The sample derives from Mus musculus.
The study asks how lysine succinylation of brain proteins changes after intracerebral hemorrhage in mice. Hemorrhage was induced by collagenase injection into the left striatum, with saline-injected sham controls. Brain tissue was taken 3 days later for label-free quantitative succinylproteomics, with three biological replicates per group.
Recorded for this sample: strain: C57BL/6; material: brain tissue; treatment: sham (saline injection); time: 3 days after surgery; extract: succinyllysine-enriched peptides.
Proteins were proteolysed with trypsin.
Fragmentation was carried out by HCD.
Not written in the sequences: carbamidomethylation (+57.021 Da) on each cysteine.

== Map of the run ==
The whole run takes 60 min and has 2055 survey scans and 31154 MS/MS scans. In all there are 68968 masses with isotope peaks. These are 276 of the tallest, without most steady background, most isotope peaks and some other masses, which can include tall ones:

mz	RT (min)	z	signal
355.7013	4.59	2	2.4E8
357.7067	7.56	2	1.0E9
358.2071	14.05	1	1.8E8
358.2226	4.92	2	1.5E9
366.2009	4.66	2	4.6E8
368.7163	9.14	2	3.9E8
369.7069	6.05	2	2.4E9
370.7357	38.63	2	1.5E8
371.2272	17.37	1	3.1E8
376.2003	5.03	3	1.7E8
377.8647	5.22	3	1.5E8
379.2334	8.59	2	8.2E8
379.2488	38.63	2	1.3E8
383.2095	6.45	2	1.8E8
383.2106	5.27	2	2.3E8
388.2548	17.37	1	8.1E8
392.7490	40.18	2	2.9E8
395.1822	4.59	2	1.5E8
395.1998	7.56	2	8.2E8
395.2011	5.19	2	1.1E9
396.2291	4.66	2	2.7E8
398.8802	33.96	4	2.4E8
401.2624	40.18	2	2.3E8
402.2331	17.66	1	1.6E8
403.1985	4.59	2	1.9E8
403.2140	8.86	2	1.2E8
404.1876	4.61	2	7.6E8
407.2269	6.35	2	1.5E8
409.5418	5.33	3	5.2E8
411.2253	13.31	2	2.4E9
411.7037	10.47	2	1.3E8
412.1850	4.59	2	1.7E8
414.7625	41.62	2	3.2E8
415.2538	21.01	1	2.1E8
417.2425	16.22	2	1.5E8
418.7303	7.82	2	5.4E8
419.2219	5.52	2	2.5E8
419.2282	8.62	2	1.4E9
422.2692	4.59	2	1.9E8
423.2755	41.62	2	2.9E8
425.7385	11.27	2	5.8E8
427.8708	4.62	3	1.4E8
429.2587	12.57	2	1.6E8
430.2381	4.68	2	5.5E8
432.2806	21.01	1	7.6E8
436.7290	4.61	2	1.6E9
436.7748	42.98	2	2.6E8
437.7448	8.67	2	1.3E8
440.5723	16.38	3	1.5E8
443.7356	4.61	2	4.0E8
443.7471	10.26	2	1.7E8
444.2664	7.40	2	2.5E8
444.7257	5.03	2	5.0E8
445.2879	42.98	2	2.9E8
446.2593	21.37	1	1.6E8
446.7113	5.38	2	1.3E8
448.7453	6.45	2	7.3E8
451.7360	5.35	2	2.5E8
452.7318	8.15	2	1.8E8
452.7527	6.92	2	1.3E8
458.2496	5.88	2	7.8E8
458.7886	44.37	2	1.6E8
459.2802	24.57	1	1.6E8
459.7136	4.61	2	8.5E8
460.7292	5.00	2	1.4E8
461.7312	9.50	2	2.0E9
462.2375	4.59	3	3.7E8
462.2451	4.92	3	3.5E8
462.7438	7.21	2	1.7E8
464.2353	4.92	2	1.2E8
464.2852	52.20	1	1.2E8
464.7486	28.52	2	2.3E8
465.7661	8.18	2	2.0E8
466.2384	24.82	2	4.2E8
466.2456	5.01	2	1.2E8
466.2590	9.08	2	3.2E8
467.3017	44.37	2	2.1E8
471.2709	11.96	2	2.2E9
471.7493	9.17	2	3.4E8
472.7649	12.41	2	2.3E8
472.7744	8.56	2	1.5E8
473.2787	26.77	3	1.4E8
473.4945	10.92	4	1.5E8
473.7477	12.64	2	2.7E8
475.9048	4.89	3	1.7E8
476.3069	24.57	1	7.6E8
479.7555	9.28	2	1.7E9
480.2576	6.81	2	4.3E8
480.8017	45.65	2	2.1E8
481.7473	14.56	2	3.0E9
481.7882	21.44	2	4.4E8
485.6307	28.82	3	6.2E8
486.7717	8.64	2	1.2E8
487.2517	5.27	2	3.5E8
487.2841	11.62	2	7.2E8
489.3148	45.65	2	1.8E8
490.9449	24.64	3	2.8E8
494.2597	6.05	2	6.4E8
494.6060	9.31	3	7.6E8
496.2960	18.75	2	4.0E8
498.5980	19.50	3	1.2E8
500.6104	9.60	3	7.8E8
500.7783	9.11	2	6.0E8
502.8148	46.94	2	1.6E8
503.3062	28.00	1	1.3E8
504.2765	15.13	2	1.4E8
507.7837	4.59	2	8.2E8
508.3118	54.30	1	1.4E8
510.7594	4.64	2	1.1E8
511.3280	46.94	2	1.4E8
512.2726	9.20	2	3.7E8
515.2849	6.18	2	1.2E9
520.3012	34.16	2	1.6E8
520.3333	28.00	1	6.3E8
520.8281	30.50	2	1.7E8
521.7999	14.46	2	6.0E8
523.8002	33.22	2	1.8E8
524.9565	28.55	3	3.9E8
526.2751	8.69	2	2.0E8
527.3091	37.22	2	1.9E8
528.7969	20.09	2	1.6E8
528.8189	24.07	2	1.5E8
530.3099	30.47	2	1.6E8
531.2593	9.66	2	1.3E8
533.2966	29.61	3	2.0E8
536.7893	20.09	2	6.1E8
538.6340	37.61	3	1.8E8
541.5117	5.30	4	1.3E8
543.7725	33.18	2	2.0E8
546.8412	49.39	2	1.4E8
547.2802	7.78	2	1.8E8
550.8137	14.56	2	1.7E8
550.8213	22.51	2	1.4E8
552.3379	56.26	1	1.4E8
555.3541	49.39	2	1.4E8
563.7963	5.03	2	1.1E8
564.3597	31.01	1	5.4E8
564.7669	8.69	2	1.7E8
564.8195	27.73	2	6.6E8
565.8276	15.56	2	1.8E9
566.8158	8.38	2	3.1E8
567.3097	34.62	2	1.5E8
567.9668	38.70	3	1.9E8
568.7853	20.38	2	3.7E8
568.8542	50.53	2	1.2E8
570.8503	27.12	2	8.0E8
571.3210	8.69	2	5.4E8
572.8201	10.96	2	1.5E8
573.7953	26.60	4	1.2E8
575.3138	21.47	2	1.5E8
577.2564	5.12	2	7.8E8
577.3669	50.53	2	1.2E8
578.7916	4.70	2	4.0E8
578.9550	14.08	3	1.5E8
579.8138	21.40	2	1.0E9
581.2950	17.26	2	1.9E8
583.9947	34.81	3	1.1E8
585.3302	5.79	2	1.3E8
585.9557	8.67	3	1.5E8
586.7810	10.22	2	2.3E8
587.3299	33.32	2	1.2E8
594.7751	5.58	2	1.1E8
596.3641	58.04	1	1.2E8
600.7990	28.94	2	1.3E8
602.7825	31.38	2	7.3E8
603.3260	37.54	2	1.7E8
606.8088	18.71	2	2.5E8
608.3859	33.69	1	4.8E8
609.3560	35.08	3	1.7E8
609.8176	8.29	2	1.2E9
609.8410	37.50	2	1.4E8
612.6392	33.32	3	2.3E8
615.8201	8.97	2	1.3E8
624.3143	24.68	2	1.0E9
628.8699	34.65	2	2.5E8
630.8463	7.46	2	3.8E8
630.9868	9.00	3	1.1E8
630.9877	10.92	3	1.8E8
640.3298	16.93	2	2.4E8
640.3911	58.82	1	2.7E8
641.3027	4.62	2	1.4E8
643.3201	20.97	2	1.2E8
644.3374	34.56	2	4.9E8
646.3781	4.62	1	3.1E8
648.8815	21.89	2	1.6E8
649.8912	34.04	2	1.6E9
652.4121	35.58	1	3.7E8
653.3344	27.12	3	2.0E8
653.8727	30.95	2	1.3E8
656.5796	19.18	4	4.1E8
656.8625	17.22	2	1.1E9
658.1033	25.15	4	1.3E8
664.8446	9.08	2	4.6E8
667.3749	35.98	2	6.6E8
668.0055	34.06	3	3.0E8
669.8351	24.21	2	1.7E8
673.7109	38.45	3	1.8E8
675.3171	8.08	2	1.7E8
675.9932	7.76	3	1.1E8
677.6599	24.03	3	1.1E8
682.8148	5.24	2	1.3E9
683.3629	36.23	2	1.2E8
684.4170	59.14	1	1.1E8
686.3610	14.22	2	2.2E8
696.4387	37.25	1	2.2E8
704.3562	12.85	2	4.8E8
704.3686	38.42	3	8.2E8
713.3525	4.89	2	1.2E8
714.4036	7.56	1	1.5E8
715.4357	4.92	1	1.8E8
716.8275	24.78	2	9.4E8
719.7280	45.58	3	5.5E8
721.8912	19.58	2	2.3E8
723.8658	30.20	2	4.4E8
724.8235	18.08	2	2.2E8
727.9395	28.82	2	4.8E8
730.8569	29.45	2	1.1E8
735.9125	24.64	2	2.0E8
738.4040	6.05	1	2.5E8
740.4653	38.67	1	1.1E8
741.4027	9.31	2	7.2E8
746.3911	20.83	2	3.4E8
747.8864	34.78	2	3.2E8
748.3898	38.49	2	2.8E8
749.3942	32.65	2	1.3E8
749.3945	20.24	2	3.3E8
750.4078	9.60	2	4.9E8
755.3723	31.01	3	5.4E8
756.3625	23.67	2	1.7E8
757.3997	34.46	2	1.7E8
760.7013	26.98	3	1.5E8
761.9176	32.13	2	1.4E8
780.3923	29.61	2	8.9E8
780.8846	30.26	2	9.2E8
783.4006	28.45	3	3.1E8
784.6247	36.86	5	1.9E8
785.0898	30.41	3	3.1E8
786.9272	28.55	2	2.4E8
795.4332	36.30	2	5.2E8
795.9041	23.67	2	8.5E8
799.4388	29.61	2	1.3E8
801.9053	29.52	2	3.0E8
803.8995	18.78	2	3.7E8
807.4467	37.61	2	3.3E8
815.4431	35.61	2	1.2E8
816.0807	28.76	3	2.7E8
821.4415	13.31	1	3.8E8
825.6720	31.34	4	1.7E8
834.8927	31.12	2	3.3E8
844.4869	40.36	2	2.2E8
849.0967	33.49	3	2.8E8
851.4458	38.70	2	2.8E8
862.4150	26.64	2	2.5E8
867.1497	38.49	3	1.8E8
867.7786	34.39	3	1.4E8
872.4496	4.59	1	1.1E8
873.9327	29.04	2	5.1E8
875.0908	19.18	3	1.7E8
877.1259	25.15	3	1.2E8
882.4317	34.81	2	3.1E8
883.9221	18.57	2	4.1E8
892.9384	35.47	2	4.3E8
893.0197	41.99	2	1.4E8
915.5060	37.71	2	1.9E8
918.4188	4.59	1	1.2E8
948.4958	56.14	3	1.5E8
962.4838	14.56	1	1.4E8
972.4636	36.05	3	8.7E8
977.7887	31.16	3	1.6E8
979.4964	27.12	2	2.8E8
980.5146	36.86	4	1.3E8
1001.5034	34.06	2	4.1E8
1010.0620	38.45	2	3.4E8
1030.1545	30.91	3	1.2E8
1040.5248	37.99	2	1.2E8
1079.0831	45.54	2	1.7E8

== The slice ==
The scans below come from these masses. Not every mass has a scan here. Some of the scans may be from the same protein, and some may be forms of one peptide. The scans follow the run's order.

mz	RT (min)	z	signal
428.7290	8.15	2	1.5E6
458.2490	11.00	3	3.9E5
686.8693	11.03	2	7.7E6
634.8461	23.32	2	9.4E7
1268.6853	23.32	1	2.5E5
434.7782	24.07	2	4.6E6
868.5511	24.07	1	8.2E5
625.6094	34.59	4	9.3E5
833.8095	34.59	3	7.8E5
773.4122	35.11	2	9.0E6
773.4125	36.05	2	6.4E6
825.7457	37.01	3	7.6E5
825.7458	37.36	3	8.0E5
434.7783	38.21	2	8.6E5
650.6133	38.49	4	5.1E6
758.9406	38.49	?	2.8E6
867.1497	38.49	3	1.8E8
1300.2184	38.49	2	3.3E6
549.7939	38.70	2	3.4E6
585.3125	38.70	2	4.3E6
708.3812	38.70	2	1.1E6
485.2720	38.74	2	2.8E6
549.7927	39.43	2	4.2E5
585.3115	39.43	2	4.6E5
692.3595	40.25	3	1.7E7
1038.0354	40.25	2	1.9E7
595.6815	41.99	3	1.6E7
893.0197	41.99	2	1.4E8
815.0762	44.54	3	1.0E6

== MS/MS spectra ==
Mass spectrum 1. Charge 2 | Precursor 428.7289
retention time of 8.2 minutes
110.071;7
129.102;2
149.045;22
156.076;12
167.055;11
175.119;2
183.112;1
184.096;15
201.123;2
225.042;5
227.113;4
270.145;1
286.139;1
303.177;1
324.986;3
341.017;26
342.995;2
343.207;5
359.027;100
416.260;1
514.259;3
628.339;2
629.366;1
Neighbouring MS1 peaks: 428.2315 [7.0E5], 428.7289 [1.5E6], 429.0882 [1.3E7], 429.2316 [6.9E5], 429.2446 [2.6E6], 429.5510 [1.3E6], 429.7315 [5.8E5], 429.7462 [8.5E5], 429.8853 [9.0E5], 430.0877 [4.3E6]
Ranking: {"K(+100.02)GLDPAR": "low, 40%"}
Assigned peaks:
175.119 → y1
201.123 → a1
286.139 → b2
343.207 → y3
514.259 → b4
628.339 → y6

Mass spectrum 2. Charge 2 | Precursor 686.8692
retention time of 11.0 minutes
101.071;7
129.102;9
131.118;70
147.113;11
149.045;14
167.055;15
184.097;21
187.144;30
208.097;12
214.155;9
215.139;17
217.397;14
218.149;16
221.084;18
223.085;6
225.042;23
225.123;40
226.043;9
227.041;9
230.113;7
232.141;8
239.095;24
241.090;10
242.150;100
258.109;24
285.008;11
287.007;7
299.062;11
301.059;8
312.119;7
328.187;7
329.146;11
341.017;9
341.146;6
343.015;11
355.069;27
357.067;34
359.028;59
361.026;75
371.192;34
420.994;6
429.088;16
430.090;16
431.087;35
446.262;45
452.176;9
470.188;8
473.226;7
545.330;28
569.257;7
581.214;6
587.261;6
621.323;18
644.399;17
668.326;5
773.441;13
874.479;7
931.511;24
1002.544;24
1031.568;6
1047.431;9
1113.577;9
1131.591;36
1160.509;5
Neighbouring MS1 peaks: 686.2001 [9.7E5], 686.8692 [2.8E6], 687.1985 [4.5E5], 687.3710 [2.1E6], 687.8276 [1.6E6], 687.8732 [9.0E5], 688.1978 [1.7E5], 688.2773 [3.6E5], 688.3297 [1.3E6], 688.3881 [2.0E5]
Ranking: {"IQEAGTEVVK(+100.02)AK": "high, 99%"}
Assigned peaks:
101.071 → Imm-Q
129.102 → y1-18
147.113 → y1
214.155 → a2
218.149 → y2
225.123 → b2-17
230.113 → int(AGT)
242.150 → b2
258.109 → int(EAG)
328.187 → int(EVV)
329.146 → int(QEA)
371.192 → b3
446.262 → y3
545.330 → y4
621.323 → y11-18^2+
644.399 → y5
773.441 → y6
931.511 → y8
1002.544 → y9
1113.577 → y10-18
1131.591 → y10

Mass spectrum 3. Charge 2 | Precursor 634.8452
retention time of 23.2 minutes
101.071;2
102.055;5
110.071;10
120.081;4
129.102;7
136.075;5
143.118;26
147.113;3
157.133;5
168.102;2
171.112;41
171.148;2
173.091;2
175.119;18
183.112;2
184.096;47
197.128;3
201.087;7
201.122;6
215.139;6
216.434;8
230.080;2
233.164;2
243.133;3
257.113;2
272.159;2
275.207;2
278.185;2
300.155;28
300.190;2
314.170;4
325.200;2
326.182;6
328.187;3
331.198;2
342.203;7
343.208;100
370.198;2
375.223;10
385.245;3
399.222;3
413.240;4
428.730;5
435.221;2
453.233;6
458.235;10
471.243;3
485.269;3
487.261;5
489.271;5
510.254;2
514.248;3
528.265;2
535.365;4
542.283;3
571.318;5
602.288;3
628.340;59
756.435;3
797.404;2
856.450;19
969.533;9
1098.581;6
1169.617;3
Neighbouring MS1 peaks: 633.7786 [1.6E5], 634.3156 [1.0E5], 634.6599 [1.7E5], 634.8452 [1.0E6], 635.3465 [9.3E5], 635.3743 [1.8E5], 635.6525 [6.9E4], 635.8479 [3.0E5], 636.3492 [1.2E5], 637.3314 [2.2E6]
Ranking: {"VAELK(+100.02)GLDPAR": "fairly high, 90%"}
Assigned peaks:
102.055 → Imm-E
143.118 → a2
171.112 → b2
173.091 → int(AE-28)
175.119 → y1
201.087 → int(AE)
215.139 → int(EL-28)
243.133 → int(EL)
272.159 → a3
300.155 → b3
314.170 → int(AEL)
325.200 → y3-18
326.182 → y3-17
342.203 → int(LK(+100.02))
343.208 → y3
385.245 → a4
399.222 → int(LK(+100.02)G)
413.240 → b4
428.730 → y7^2+
453.233 → int(ELK(+100.02)-18)
458.235 → y4
471.243 → int(ELK(+100.02))
485.269 → y8^2+
514.248 → int(K(+100.02)GLD)
528.265 → int(ELK(+100.02)G)
542.283 → int(AELK(+100.02))
571.318 → y5
628.340 → y6
856.450 → y7
969.533 → y8
1098.581 → y9
1169.617 → y10

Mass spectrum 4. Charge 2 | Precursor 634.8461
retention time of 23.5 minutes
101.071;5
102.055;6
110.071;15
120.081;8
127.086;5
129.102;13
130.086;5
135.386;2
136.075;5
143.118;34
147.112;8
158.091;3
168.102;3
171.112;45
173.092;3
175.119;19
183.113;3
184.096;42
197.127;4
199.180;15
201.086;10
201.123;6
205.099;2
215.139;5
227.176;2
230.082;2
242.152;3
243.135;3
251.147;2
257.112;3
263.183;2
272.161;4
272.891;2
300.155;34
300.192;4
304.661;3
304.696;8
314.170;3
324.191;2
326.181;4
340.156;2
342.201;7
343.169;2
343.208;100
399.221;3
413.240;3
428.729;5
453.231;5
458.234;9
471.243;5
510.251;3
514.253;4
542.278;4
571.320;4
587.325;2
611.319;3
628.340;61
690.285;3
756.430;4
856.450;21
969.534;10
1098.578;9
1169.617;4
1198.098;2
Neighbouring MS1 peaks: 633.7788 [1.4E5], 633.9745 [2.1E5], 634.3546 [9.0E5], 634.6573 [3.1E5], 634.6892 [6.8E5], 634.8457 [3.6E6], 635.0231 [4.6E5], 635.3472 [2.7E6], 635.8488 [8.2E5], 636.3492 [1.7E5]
Same precursor as scan 3 and at about the same time. The peaks in common include scan 3's y4, y5, y6, y7, y7^2+, y8, y9 and y10.
Ranking: {"VAELK(+100.02)GLDPAR": "fairly high, 90%"}
Assigned peaks:
102.055 → Imm-E
143.118 → a2
158.091 → y1-17
171.112 → b2
173.092 → int(AE-28)
175.119 → y1
201.086 → int(AE)
215.139 → int(EL-28)
243.135 → int(EL)
272.161 → a3
300.155 → b3
314.170 → int(AEL)
326.181 → y3-17
342.201 → int(LK(+100.02))
343.208 → y3
399.221 → int(LK(+100.02)G)
413.240 → b4
428.729 → y7^2+
453.231 → int(ELK(+100.02)-18)
458.234 → y4
471.243 → int(ELK(+100.02))
514.253 → int(K(+100.02)GLD)
542.278 → int(AELK(+100.02))
571.320 → y5
611.319 → y6-17
628.340 → y6
856.450 → y7
969.534 → y8
1098.578 → y9
1169.617 → y10

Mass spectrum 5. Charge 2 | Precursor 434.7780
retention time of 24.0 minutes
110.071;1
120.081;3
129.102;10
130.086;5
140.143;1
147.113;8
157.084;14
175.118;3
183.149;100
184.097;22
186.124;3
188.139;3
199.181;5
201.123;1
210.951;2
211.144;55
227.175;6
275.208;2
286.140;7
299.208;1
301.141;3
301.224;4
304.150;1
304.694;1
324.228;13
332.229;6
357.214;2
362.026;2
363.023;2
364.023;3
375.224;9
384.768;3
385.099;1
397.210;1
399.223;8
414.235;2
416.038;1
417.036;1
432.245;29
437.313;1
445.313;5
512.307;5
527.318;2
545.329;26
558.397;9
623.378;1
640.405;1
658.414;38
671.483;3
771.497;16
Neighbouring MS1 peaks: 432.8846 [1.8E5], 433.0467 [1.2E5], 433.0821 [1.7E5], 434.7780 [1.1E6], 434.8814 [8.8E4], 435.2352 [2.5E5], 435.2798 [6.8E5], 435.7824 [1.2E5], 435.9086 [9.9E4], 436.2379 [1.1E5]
Ranking: {"PLLLGK(+100.02)K": "fairly high, 90%"}
Assigned peaks:
129.102 → y1-18
130.086 → y1-17
147.113 → y1
183.149 → a2
199.181 → int(LL-28)
211.144 → b2
227.175 → int(LL)
286.140 → int(GK(+100.02))
324.228 → b3
357.214 → y2-18
375.224 → y2
399.223 → int(LGK(+100.02))
414.235 → y3-18
432.245 → y3
437.313 → b4
512.307 → int(LLGK(+100.02))
527.318 → y4-18
545.329 → y4
658.414 → y5
771.497 → y6

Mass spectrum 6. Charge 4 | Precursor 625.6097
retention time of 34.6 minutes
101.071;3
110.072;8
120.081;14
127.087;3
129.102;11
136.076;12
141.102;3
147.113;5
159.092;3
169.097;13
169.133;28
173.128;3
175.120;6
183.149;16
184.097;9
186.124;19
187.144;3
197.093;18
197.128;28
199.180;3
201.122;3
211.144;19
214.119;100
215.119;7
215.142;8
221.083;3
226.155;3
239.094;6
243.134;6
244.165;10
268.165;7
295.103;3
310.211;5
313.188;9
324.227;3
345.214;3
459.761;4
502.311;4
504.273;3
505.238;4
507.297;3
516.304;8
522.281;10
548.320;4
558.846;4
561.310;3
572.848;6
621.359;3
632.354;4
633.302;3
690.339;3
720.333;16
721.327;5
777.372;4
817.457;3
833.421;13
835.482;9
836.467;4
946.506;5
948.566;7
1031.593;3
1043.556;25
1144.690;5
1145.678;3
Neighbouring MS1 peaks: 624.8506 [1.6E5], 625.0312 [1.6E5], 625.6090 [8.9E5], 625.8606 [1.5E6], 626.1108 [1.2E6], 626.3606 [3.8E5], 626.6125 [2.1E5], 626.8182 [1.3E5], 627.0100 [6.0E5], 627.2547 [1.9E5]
Ranking: {"VNVPVIGGHAGKTIIPLISQCTPK": "fairly high, 90%"}
Assigned peaks:
101.071 → Imm-Q
110.072 → Imm-H
129.102 → y1-18
147.113 → y1
169.133 → int(VP-28)
173.128 → int(IS-28)
183.149 → int(IP-28)
186.124 → a2
197.093 → b2-17
197.128 → int(VP)
201.122 → int(IS)
211.144 → int(IP)
214.119 → b2
226.155 → y2-18
244.165 → y2
310.211 → int(PVI)
313.188 → b3
324.227 → int(IIP)
345.214 → y3
505.238 → y4
522.281 → y9^2+
561.310 → int(PVIGGH)
633.302 → y5
720.333 → y6
833.421 → y7
946.506 → y8
1043.556 → y9

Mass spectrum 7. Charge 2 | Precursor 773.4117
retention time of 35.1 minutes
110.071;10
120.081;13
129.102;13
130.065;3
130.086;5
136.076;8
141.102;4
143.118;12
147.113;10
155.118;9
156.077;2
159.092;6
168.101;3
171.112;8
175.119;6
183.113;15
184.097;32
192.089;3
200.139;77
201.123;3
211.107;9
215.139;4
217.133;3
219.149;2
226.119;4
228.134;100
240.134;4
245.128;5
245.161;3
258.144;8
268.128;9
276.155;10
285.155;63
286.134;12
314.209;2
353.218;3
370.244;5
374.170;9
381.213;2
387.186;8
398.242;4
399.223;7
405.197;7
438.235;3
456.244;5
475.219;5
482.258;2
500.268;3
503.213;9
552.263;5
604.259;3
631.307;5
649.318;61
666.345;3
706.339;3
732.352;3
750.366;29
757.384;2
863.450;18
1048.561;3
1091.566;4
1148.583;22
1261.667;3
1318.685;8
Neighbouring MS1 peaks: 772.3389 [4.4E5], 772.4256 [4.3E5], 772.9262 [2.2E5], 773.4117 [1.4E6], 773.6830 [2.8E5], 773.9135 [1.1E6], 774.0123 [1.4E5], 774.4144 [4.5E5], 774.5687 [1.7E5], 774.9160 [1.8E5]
Ranking: {"NLGIGK(+100.02)ITPFEEK": "high, 99%"}
Assigned peaks:
120.081 → Imm-F
129.102 → y1-18
130.086 → y1-17
143.118 → int(LG-28)
147.113 → y1
171.112 → int(LG)
200.139 → a2
211.107 → b2-17
215.139 → int(IT)
217.133 → int(PF-28)
228.134 → b2
245.128 → int(PF)
258.144 → y2-18
268.128 → b3-17
276.155 → y2
285.155 → b3
370.244 → a4
374.170 → int(PFE)
381.213 → b4-17
387.186 → y3-18
398.242 → b4
399.223 → int(IGK(+100.02))
405.197 → y3
438.235 → b5-17
456.244 → int(GIGK(+100.02))
475.219 → int(TPFE)
500.268 → int(GK(+100.02)IT)
503.213 → int(PFEE)
552.263 → y4
631.307 → y5-18
649.318 → y5
666.345 → b6-17
732.352 → y6-18
750.366 → y6
863.450 → y7
1091.566 → y8
1148.583 → y9
1261.667 → y10
1318.685 → y11

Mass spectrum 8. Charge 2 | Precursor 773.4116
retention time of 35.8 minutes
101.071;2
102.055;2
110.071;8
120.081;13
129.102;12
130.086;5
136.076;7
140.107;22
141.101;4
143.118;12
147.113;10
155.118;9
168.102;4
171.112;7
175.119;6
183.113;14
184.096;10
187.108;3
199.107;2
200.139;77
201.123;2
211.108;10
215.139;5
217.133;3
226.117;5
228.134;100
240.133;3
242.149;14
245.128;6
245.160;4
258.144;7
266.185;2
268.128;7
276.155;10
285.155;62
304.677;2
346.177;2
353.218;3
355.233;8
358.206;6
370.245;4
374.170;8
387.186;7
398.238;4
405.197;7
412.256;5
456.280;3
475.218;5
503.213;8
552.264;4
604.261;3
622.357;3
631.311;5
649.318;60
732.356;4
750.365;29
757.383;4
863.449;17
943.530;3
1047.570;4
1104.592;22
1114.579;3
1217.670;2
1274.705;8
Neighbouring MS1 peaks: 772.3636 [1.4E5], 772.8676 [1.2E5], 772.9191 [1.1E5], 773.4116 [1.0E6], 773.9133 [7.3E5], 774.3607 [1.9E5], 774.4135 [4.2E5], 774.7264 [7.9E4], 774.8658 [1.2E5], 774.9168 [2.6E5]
The same precursor as scan 7. Shared peaks include scan 7's b4, y1, y2, y3, y4, y5, y6 and y7.
Ranking: {"NLGIGK(+100.02)ITPFEEK": "high, 99%"}
Assigned peaks:
102.055 → Imm-E
120.081 → Imm-F
129.102 → y1-18
130.086 → y1-17
143.118 → int(LG-28)
147.113 → y1
171.112 → int(LG)
199.107 → int(TP)
200.139 → a2
211.108 → b2-17
215.139 → int(IT)
217.133 → int(PF-28)
228.134 → b2
245.128 → int(PF)
258.144 → y2-18
268.128 → b3-17
276.155 → y2
285.155 → b3
346.177 → int(TPF)
370.245 → a4
374.170 → int(PFE)
387.186 → y3-18
398.238 → b4
405.197 → y3
475.218 → int(TPFE)
503.213 → int(PFEE)
552.264 → y4
631.311 → y5-18
649.318 → y5
732.356 → y6-18
750.365 → y6
863.449 → y7

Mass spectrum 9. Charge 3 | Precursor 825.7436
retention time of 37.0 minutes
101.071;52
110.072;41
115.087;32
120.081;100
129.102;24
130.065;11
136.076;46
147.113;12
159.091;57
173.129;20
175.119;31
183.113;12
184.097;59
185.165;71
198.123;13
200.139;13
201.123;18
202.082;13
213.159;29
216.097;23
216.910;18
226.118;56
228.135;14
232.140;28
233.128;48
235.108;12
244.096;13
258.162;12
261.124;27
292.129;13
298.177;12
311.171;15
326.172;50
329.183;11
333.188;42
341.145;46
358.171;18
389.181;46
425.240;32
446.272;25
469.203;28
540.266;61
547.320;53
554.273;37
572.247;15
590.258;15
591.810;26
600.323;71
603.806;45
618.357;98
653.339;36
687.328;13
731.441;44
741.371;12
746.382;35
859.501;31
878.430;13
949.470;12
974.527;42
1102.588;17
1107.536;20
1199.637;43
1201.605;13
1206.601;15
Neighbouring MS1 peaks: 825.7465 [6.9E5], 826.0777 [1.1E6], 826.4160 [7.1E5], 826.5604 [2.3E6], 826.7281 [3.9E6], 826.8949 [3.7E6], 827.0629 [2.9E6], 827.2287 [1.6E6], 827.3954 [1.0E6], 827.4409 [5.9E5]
Ranking: {"ISQCTPK(+100.02)VDFPQDQLATLTGR": "fairly high, 90%"}
Assigned peaks:
101.071 → Imm-Q
120.081 → Imm-F
173.129 → a2
175.119 → y1
183.113 → b2-18
201.123 → b2
232.140 → y2
311.171 → b3-18
329.183 → b3
333.188 → y3
341.145 → int(PQD)
425.240 → int(PK(+100.02)V)
446.272 → y4
469.203 → int(PQDQ)
540.266 → int(PK(+100.02)VD)
547.320 → y5
572.247 → b5-18
590.258 → b5
591.810 → y11-17^2+
600.323 → y11^2+
618.357 → y6
687.328 → b11^2+
731.441 → y7
859.501 → y8
974.527 → y9
1102.588 → y10
1199.637 → y11

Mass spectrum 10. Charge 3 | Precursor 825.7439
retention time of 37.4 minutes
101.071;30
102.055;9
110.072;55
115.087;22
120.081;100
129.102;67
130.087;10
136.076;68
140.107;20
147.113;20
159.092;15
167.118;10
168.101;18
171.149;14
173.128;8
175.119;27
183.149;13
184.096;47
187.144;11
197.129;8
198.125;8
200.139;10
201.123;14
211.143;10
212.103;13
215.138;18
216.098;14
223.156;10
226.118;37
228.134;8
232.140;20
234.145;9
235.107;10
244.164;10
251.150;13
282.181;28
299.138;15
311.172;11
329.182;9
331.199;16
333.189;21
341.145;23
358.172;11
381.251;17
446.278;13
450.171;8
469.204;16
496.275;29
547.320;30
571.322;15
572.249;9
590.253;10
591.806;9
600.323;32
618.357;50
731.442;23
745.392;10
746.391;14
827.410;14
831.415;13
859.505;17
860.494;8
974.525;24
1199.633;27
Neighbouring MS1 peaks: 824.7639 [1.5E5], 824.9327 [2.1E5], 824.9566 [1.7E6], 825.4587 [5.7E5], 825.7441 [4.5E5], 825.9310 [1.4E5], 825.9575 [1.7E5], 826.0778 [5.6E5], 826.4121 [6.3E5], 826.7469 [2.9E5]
Same precursor as scan 9 and at about the same time. Recurring here: scan 9's y4, y5, y6, y7, y8, y9, y11 and y11^2+.
Ranking: {"ISQCTPK(+100.02)VDFPQDQLATLTGR": "fairly high, 90%"}
Assigned peaks:
101.071 → Imm-Q
120.081 → Imm-F
173.128 → a2
175.119 → y1
201.123 → b2
232.140 → y2
311.172 → b3-18
329.182 → b3
333.189 → y3
341.145 → int(PQD)
446.278 → y4
469.204 → int(PQDQ)
547.320 → y5
572.249 → b5-18
591.806 → y11-17^2+
600.323 → y11^2+
618.357 → y6
731.442 → y7
859.505 → y8
974.525 → y9
1199.633 → y11

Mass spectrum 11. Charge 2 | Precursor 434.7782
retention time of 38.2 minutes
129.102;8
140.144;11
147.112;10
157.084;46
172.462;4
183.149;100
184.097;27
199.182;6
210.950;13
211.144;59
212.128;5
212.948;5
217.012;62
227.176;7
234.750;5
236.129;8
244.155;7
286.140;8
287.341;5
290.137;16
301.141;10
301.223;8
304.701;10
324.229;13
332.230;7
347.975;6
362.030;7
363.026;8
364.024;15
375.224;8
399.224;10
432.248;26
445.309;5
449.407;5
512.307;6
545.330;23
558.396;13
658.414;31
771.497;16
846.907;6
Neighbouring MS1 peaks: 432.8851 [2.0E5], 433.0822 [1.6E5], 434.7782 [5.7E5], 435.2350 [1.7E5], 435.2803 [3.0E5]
The same precursor as scan 5, but 14 min later. The peaks in common include scan 5's b2, b3, y1, y2, y3, y4, y5 and y6.
Ranking: {"PLLLGK(+100.02)K": "fairly high, 90%"}
Assigned peaks:
129.102 → y1-18
147.112 → y1
183.149 → a2
199.182 → int(LL-28)
211.144 → b2
227.176 → int(LL)
286.140 → int(GK(+100.02))
324.229 → b3
375.224 → y2
399.224 → int(LGK(+100.02))
432.248 → y3
512.307 → int(LLGK(+100.02))
545.330 → y4
658.414 → y5
771.497 → y6

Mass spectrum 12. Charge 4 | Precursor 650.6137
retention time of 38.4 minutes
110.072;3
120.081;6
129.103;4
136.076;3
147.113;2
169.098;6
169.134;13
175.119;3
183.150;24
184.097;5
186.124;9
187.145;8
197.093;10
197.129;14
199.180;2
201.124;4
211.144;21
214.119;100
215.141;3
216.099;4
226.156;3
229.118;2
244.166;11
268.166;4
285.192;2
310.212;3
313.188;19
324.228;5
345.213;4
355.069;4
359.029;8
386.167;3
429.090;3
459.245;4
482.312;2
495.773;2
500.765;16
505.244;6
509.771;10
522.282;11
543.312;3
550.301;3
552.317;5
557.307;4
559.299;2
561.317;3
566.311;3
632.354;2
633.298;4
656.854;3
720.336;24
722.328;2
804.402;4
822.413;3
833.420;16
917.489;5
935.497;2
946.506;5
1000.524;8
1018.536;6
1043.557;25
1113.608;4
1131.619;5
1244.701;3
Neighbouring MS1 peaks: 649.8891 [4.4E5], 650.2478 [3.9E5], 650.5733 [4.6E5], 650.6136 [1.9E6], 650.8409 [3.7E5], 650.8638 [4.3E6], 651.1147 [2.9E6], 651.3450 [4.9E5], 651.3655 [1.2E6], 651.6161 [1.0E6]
Against scan 6, this peptide measures about 100.02 Da heavier. Recurring here: that scan's y3, y4, y5, y6, y7, y8, y9 and y9^2+.
Ranking: {"VNVPVIGGHAGK(+100.02)TIIPLISQCTPK": "fairly high, 90%"}
Assigned peaks:
110.072 → Imm-H
129.103 → y1-18
147.113 → y1
169.134 → int(VP-28)
183.150 → int(IP-28)
186.124 → a2
187.145 → int(TI-28)
197.093 → b2-17
197.129 → int(VP)
201.124 → int(IS)
211.144 → int(IP)
214.119 → b2
215.141 → int(TI)
216.099 → int(SQ)
226.156 → y2-18
244.166 → y2
285.192 → a3
310.212 → int(PVI)
313.188 → b3
324.228 → int(IIP)
345.213 → y3
505.244 → y4
522.282 → y9^2+
561.317 → int(PVIGGH)
633.298 → y5
656.854 → b13-18^2+
720.336 → y6
833.420 → y7
946.506 → y8
1043.557 → y9

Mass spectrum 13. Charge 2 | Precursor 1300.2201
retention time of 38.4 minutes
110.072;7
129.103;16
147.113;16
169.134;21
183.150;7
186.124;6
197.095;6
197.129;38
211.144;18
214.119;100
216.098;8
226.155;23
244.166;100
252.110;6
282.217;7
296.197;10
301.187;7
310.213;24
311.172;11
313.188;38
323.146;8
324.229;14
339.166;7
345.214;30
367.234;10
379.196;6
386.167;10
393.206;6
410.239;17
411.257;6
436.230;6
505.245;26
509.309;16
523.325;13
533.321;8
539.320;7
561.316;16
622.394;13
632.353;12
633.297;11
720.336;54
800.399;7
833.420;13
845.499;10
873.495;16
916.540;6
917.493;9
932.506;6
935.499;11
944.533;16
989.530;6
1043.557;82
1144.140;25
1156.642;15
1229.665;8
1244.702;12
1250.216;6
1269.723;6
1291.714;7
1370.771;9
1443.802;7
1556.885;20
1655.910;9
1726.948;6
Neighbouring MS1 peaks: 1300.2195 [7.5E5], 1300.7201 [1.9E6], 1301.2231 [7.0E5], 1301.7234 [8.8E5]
The same neutral mass as scan 12, at another charge and at about the same time. The peaks in common include that scan's y1, y2, y3, y4, y5, y6, y7 and y9.
Ranking: {"VNVPVIGGHAGK(+100.02)TIIPLISQCTPK": "high, 99%"}
Assigned peaks:
110.072 → Imm-H
129.103 → y1-18
147.113 → y1
169.134 → int(VP-28)
183.150 → int(IP-28)
186.124 → a2
197.095 → b2-17
197.129 → int(VP)
211.144 → int(IP)
214.119 → b2
216.098 → int(SQ)
226.155 → y2-18
244.166 → y2
252.110 → int(GGH)
296.197 → int(VPV)
310.213 → int(PVI)
311.172 → int(NVP)
313.188 → b3
323.146 → int(GGHA)
324.229 → int(IIP)
345.214 → y3
367.234 → int(PVIG)
410.239 → b4
505.245 → y4
509.309 → b5
539.320 → int(PLISQ)
561.316 → int(PVIGGH)
622.394 → b6
633.297 → y5
720.336 → y6
833.420 → y7
845.499 → a9
873.495 → b9
916.540 → a10
932.506 → y16^2+
944.533 → b10
989.530 → y18^2+
1043.557 → y9
1144.140 → y21^2+
1156.642 → y10
1229.665 → b12
1269.723 → y11
1291.714 → p-17^2+
1370.771 → y12
1443.802 → b14
1556.885 → b15
1655.910 → y14
1726.948 → y15

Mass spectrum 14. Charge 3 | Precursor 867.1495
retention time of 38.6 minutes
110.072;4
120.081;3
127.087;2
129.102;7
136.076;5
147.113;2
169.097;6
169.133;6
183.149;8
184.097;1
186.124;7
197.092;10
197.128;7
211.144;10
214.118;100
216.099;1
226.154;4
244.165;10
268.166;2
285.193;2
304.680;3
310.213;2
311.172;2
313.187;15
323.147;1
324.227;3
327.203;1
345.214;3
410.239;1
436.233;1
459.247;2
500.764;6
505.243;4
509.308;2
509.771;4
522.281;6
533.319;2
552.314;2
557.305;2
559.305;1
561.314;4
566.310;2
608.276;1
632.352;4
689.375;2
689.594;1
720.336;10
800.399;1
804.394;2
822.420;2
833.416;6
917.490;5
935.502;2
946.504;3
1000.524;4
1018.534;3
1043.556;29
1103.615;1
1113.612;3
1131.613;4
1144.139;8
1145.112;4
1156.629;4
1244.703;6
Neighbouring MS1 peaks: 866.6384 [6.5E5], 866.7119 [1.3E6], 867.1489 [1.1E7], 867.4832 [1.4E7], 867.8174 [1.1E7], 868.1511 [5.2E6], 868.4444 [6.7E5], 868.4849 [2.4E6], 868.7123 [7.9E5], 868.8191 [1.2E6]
The same neutral mass as scan 12, at another charge and at about the same time. The peaks in common include scan 12's y2, y3, y4, y6, y7, y8, y9 and y9^2+.
Ranking: {"VNVPVIGGHAGK(+100.02)TIIPLISQCTPK": "high, 99%"}
Assigned peaks:
110.072 → Imm-H
129.102 → y1-18
147.113 → y1
169.133 → int(VP-28)
183.149 → int(IP-28)
186.124 → a2
197.092 → b2-17
197.128 → int(VP)
211.144 → int(IP)
214.118 → b2
216.099 → int(SQ)
226.154 → y2-18
244.165 → y2
285.193 → a3
310.213 → int(PVI)
311.172 → int(NVP)
313.187 → b3
323.147 → int(GGHA)
324.227 → int(IIP)
327.203 → y3-18
345.214 → y3
410.239 → b4
505.243 → y4
509.308 → b5
522.281 → y9^2+
561.314 → int(PVIGGH)
720.336 → y6
833.416 → y7
946.504 → y8
1043.556 → y9
1156.629 → y10

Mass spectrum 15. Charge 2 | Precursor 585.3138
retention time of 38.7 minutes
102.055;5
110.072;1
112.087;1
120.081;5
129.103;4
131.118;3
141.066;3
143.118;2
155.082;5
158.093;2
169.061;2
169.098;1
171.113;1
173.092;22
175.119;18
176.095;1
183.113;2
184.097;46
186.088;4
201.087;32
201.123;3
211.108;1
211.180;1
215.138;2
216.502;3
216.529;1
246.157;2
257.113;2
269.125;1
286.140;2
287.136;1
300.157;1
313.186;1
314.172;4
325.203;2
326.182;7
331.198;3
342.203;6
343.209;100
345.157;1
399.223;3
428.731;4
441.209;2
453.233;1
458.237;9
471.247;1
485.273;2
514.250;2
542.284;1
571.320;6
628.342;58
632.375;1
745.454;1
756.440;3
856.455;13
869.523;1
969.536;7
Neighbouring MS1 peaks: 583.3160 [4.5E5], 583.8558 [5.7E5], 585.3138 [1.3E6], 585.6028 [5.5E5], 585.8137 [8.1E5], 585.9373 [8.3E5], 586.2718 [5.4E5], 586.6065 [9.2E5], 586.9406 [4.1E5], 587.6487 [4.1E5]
Compared with scan 3, this peptide measures about 99.06 Da lighter. The peaks in common include scan 3's y3, y4, y5, y6, y7, y7^2+, y8 and y8^2+. Shifted by that mass: scan 3's b3 to 201.087 (b2 here), b4 to 314.172 (b3 here).
Ranking: {"AELK(+100.02)GLDPAR": "fairly high, 90%"}
Assigned peaks:
102.055 → Imm-E
112.087 → Imm-R-17
143.118 → int(GL-28)
158.093 → y1-17
169.098 → int(PA)
171.113 → int(GL)
173.092 → a2
175.119 → y1
201.087 → b2
246.157 → y2
286.140 → int(K(+100.02)G)
300.157 → b5^2+
314.172 → b3
326.182 → y3-17
342.203 → int(LK(+100.02))
343.209 → y3
399.223 → int(LK(+100.02)G)
428.731 → y7^2+
441.209 → y4-17
453.233 → int(ELK(+100.02)-18)
458.237 → y4
471.247 → int(ELK(+100.02))
485.273 → y8^2+
514.250 → int(K(+100.02)GLD)
542.284 → b4
571.320 → y5
628.342 → y6
856.455 → y7
969.536 → y8

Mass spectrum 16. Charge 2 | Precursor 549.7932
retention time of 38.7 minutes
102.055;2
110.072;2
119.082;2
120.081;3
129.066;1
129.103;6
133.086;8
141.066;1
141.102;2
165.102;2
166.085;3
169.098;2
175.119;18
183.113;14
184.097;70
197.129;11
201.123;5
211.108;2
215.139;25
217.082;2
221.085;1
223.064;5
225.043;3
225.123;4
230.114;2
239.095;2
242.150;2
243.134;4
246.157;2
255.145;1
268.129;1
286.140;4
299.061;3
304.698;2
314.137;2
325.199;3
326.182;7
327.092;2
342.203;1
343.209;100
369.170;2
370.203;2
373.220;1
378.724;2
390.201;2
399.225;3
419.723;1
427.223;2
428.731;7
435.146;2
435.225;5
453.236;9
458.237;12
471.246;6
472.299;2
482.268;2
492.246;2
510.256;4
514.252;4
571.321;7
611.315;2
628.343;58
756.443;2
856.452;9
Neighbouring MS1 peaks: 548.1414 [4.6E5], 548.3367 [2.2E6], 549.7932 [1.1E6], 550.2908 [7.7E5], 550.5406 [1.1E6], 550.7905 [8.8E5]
Relative to scan 15, the neutral mass is about 71.04 Da lighter. The two peak together, so the shorter may have broken off the longer in the ion source. The peaks in common include that scan's y1, y2, y3, y4, y5, y6, y7 and y7^2+. Moved by the same mass: scan 15's b3 to 243.134 (b2 here), b4 to 471.246 (b3 here).
Ranking: {"ELK(+100.02)GLDPAR": "fairly high, 90%"}
Assigned peaks:
102.055 → a1
141.102 → int(PA-28)
169.098 → int(PA)
175.119 → y1
215.139 → a2
225.123 → b2-18
243.134 → b2
246.157 → y2
286.140 → int(K(+100.02)G)
325.199 → y3-18
326.182 → y3-17
342.203 → int(LK(+100.02))
343.209 → y3
399.225 → int(LK(+100.02)G)
419.723 → y7-18^2+
427.223 → b7^2+
428.731 → y7^2+
453.236 → b3-18
458.237 → y4
471.246 → b3
510.256 → b4-18
514.252 → int(K(+100.02)GLD)
571.321 → y5
611.315 → y6-17
628.343 → y6
856.452 → y7

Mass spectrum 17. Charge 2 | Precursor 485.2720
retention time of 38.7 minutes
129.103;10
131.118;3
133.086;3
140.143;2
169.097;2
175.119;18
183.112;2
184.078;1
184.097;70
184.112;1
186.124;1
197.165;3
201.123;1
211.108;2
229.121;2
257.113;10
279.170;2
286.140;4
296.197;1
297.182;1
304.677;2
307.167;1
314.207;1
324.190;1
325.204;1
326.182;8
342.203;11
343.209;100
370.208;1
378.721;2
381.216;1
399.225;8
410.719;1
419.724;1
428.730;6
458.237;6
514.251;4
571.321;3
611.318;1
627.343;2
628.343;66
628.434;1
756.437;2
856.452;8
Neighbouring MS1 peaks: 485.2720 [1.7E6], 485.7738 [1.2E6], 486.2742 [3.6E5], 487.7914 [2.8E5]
Compared with scan 16, this peptide measures about 129.04 Da lighter. The peaks in common include that scan's y1, y3, y4, y5, y6, y7 and y7^2+. Shifted by that mass: that scan's b3 to 342.203 (b2 here).
Ranking: {"LK(+100.02)GLDPAR": "fairly high, 90%"}
Assigned peaks:
169.097 → int(PA)
175.119 → y1
201.123 → int(LD-28)
229.121 → int(LD)
286.140 → int(K(+100.02)G)
314.207 → a2
324.190 → b2-18
326.182 → y3-17
342.203 → b2
343.209 → y3
381.216 → b3-18
399.225 → b3
419.724 → y7-18^2+
428.730 → y7^2+
458.237 → y4
514.251 → int(K(+100.02)GLD)
571.321 → y5
611.318 → y6-17
628.343 → y6
856.452 → y7

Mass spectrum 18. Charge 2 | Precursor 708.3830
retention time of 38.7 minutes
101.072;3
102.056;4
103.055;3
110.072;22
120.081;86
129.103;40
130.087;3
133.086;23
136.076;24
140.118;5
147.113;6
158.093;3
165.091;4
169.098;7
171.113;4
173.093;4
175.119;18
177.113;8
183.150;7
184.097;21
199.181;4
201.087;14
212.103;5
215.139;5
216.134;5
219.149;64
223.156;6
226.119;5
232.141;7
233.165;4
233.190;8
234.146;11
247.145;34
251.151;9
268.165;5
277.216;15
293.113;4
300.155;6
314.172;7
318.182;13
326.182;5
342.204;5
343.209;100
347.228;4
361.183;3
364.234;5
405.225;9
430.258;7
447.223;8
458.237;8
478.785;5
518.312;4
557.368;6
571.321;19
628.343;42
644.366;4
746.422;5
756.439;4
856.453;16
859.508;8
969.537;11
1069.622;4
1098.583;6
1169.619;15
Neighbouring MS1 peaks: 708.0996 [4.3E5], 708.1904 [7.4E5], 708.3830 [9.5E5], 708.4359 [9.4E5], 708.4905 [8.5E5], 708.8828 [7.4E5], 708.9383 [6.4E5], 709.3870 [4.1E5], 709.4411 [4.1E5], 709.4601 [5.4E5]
Relative to scan 4, the neutral mass is about 147.07 Da heavier. The peaks in common include scan 4's y3, y4, y5, y6, y7, y8, y9 and y10. Shifted by that mass: that scan's b2 to 318.182 (b3 here), b3 to 447.223 (b4 here).
Ranking: {"FVAELK(+100.02)GLDPAR": "fairly high, 90%"}
Assigned peaks:
102.056 → Imm-E
120.081 → Imm-F
158.093 → y1-17
169.098 → int(PA)
171.113 → int(VA)
173.093 → int(AE-28)
175.119 → y1
201.087 → int(AE)
219.149 → a2
247.145 → b2
300.155 → int(VAE)
314.172 → int(AEL)
318.182 → b3
326.182 → y3-17
342.204 → int(LK(+100.02))
343.209 → y3
447.223 → b4
458.237 → y4
571.321 → y5
628.343 → y6
856.453 → y7
969.537 → y8
1098.583 → y9
1169.619 → y10

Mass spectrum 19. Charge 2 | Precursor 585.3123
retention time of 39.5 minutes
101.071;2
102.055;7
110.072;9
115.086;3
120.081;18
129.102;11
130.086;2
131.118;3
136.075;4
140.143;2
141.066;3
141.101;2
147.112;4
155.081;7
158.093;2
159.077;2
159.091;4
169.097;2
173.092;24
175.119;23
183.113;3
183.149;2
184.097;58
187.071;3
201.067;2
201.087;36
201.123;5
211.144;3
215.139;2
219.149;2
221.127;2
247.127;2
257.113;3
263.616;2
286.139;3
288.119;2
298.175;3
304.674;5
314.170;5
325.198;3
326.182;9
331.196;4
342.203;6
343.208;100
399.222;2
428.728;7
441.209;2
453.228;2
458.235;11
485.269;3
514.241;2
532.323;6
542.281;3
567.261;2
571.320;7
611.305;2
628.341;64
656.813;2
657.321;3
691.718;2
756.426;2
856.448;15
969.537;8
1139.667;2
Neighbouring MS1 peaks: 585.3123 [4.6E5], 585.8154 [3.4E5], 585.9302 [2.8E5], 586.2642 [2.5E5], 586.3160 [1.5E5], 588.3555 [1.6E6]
The same precursor as scan 15. Shared peaks include scan 15's y3, y4, y5, y6, y7, y7^2+, y8 and y8^2+.
Ranking: {"AELK(+100.02)GLDPAR": "fairly high, 90%"}
Assigned peaks:
102.055 → Imm-E
141.101 → int(PA-28)
158.093 → y1-17
169.097 → int(PA)
173.092 → a2
175.119 → y1
201.087 → b2
286.139 → int(K(+100.02)G)
314.170 → b3
325.198 → y3-18
326.182 → y3-17
342.203 → int(LK(+100.02))
343.208 → y3
399.222 → int(LK(+100.02)G)
428.728 → y7^2+
441.209 → y4-17
458.235 → y4
485.269 → y8^2+
542.281 → b4
571.320 → y5
628.341 → y6
856.448 → y7
969.537 → y8

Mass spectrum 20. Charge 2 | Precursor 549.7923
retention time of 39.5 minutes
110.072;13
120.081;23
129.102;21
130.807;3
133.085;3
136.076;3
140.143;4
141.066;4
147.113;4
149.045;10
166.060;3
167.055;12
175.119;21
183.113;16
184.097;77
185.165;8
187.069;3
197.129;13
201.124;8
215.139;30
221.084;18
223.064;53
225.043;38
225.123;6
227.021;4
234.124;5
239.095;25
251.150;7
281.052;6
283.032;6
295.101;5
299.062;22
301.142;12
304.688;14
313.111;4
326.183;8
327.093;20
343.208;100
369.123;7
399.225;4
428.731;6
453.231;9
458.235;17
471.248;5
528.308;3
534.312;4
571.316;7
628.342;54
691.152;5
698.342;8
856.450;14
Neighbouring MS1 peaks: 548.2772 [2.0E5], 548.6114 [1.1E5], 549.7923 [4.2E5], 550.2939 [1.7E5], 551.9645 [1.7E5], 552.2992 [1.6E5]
Same precursor as scan 16. The peaks in common include that scan's b3, y1, y3, y4, y5, y6, y7 and y7^2+.
Ranking: {"ELK(+100.02)GLDPAR": "fairly high, 90%"}
Assigned peaks:
175.119 → y1
215.139 → a2
225.123 → b2-18
326.183 → y3-17
343.208 → y3
399.225 → int(LK(+100.02)G)
428.731 → y7^2+
453.231 → b3-18
458.235 → y4
471.248 → b3
571.316 → y5
628.342 → y6
856.450 → y7

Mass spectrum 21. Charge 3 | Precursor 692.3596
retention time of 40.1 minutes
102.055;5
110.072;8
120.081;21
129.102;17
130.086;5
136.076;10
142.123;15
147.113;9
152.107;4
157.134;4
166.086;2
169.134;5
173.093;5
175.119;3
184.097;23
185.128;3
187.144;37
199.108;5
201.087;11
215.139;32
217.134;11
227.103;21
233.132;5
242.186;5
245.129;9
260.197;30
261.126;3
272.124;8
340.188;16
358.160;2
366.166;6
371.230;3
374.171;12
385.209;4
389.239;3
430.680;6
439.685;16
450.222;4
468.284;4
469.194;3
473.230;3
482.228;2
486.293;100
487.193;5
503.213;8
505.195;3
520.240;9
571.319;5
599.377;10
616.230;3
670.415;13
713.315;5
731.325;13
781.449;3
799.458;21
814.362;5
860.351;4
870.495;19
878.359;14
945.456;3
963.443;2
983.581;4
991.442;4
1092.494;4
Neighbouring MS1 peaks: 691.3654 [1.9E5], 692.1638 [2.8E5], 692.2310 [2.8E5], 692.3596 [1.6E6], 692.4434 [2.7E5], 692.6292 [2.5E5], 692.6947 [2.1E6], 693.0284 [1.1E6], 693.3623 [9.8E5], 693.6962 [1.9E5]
Ranking: {"ITPFEEK(+100.02)M(+15.99)IAEAIPELK": "high, 99%"}
Assigned peaks:
102.055 → Imm-E
120.081 → Imm-F
129.102 → y1-18
130.086 → y1-17
147.113 → y1
157.134 → int(IA-28)
173.093 → int(AE-28)
185.128 → int(IA)
187.144 → a2
199.108 → int(TP)
201.087 → int(AE)
215.139 → b2
217.134 → int(PF-28)
227.103 → int(PE)
233.132 → int(M(+15.99)I-28)
242.186 → y2-18
245.129 → int(PF)
260.197 → y2
261.126 → int(M(+15.99)I)
272.124 → int(AEA)
340.188 → int(IPE)
358.160 → int(EK(+100.02))
371.230 → y3-18
374.171 → int(PFE)
385.209 → int(IAEA)
389.239 → y3
468.284 → y4-18
473.230 → b7^2+
486.293 → y4
503.213 → int(PFEE)
505.195 → int(EK(+100.02)M(+15.99))
599.377 → y5
670.415 → y6
731.325 → int(PFEEK(+100.02))
781.449 → y7-18
799.458 → y7
870.495 → y8
878.359 → int(PFEEK(+100.02)M(+15.99))
945.456 → b7
983.581 → y9
1092.494 → b8

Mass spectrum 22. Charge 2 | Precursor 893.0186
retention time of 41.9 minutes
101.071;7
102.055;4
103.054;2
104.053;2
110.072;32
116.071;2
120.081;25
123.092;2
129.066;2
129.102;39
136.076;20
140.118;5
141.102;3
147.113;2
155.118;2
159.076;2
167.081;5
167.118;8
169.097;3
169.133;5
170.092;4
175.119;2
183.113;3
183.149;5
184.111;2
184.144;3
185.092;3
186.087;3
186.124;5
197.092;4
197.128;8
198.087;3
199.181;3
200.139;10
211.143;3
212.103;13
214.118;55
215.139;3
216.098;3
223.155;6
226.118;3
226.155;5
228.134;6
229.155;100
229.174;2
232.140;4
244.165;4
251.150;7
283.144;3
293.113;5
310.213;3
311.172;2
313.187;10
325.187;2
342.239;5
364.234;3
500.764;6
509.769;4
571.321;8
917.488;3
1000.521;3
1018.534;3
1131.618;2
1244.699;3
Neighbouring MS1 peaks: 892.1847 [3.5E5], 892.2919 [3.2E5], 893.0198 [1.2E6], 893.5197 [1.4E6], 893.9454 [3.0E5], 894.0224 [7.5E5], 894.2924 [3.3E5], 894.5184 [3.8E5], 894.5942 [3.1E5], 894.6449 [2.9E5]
Ranking: not identified

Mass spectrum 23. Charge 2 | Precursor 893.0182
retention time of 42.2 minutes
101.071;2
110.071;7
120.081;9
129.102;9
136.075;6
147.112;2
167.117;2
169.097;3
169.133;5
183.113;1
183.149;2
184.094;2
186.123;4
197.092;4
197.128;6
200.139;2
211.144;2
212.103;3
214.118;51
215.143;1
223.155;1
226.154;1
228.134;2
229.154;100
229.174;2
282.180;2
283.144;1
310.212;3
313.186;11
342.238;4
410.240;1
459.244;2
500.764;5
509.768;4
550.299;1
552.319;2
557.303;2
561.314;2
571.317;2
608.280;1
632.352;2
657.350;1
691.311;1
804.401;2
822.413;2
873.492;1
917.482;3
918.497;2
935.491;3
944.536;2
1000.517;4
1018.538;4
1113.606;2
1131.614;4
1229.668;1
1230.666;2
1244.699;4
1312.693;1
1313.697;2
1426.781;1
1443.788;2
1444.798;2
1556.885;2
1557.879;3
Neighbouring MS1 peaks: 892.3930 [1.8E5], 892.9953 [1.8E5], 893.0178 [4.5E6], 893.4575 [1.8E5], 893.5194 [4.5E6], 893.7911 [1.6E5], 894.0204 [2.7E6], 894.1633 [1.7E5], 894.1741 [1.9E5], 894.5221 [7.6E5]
Compared with scan 13, the neutral mass is about 814.40 Da lighter. The peaks in common include that scan's b2, b3, b4, b9, b10, b12, b14 and b15. Shifted by that mass: scan 13's y9 to 229.154 (y2 here), y10 to 342.238 (y3 here).
Ranking: {"VNVPVIGGHAGK(+100.02)TIIPL": "fairly high, 90%"}
Assigned peaks:
110.071 → Imm-H
169.133 → int(VP-28)
186.123 → a2
197.092 → b2-17
197.128 → int(VP)
211.144 → y2-18
214.118 → b2
228.134 → int(IGG)
229.154 → y2
310.212 → int(PVI)
313.186 → b3
342.238 → y3
410.240 → b4
561.314 → int(PVIGGH)
657.350 → b13-17^2+
873.492 → b9
944.536 → b10
1229.668 → b12
1230.666 → b12 M+1
1312.693 → b13-18
1313.697 → b13-18 M+1
1443.788 → b14
1444.798 → b14 M+1
1556.885 → b15
1557.879 → b15 M+1

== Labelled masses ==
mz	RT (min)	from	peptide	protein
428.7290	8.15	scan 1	K(+100.02)GLDPAR (only a guess)	Mdh2, if the peptide is right
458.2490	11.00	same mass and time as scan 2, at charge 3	IQEAGTEVVK(+100.02)AK	Mdh2
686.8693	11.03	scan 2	IQEAGTEVVK(+100.02)AK	Mdh2
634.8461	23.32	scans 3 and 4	VAELK(+100.02)GLDPAR	Mdh2
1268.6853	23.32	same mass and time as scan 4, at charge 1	VAELK(+100.02)GLDPAR	Mdh2
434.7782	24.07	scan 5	PLLLGK(+100.02)K	Mdh2
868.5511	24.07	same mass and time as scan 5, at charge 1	PLLLGK(+100.02)K	Mdh2
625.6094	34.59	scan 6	VNVPVIGGHAGKTIIPLISQCTPK	Mdh2
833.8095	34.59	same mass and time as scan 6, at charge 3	VNVPVIGGHAGKTIIPLISQCTPK	Mdh2
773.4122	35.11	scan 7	NLGIGK(+100.02)ITPFEEK	Mdh2
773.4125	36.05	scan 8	NLGIGK(+100.02)ITPFEEK	Mdh2
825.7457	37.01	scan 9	ISQCTPK(+100.02)VDFPQDQLATLTGR	Mdh2
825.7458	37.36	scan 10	ISQCTPK(+100.02)VDFPQDQLATLTGR	Mdh2
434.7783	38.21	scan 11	PLLLGK(+100.02)K	Mdh2
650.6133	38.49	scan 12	VNVPVIGGHAGK(+100.02)TIIPLISQCTPK	Mdh2
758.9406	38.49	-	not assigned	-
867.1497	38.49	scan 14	VNVPVIGGHAGK(+100.02)TIIPLISQCTPK	Mdh2
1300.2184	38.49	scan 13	VNVPVIGGHAGK(+100.02)TIIPLISQCTPK	Mdh2
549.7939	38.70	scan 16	ELK(+100.02)GLDPAR	Mdh2
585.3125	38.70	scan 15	AELK(+100.02)GLDPAR	Mdh2
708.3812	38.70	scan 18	FVAELK(+100.02)GLDPAR	Mdh2
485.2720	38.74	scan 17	LK(+100.02)GLDPAR	Mdh2
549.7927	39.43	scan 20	ELK(+100.02)GLDPAR	Mdh2
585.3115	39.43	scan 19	AELK(+100.02)GLDPAR	Mdh2
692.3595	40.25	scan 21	ITPFEEK(+100.02)M(+15.99)IAEAIPELK	Mdh2
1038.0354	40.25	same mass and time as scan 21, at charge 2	ITPFEEK(+100.02)M(+15.99)IAEAIPELK	Mdh2
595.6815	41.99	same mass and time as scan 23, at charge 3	VNVPVIGGHAGK(+100.02)TIIPL	Mdh2
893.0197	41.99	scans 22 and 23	VNVPVIGGHAGK(+100.02)TIIPL	Mdh2
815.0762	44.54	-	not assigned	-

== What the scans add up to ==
- Scans 2, 3, 4, 5, 6, 7, 8, 9, 10, 11, 12, 13, 14, 15, 16, 17, 18, 19, 20, 21 and 23: 12 peptides of Malate dehydrogenase, mitochondrial (Mdh2, P08249). These scans cover residues 180-241, 291-297 and 302-324 of its 338 residues. Scan 1 may belong here too.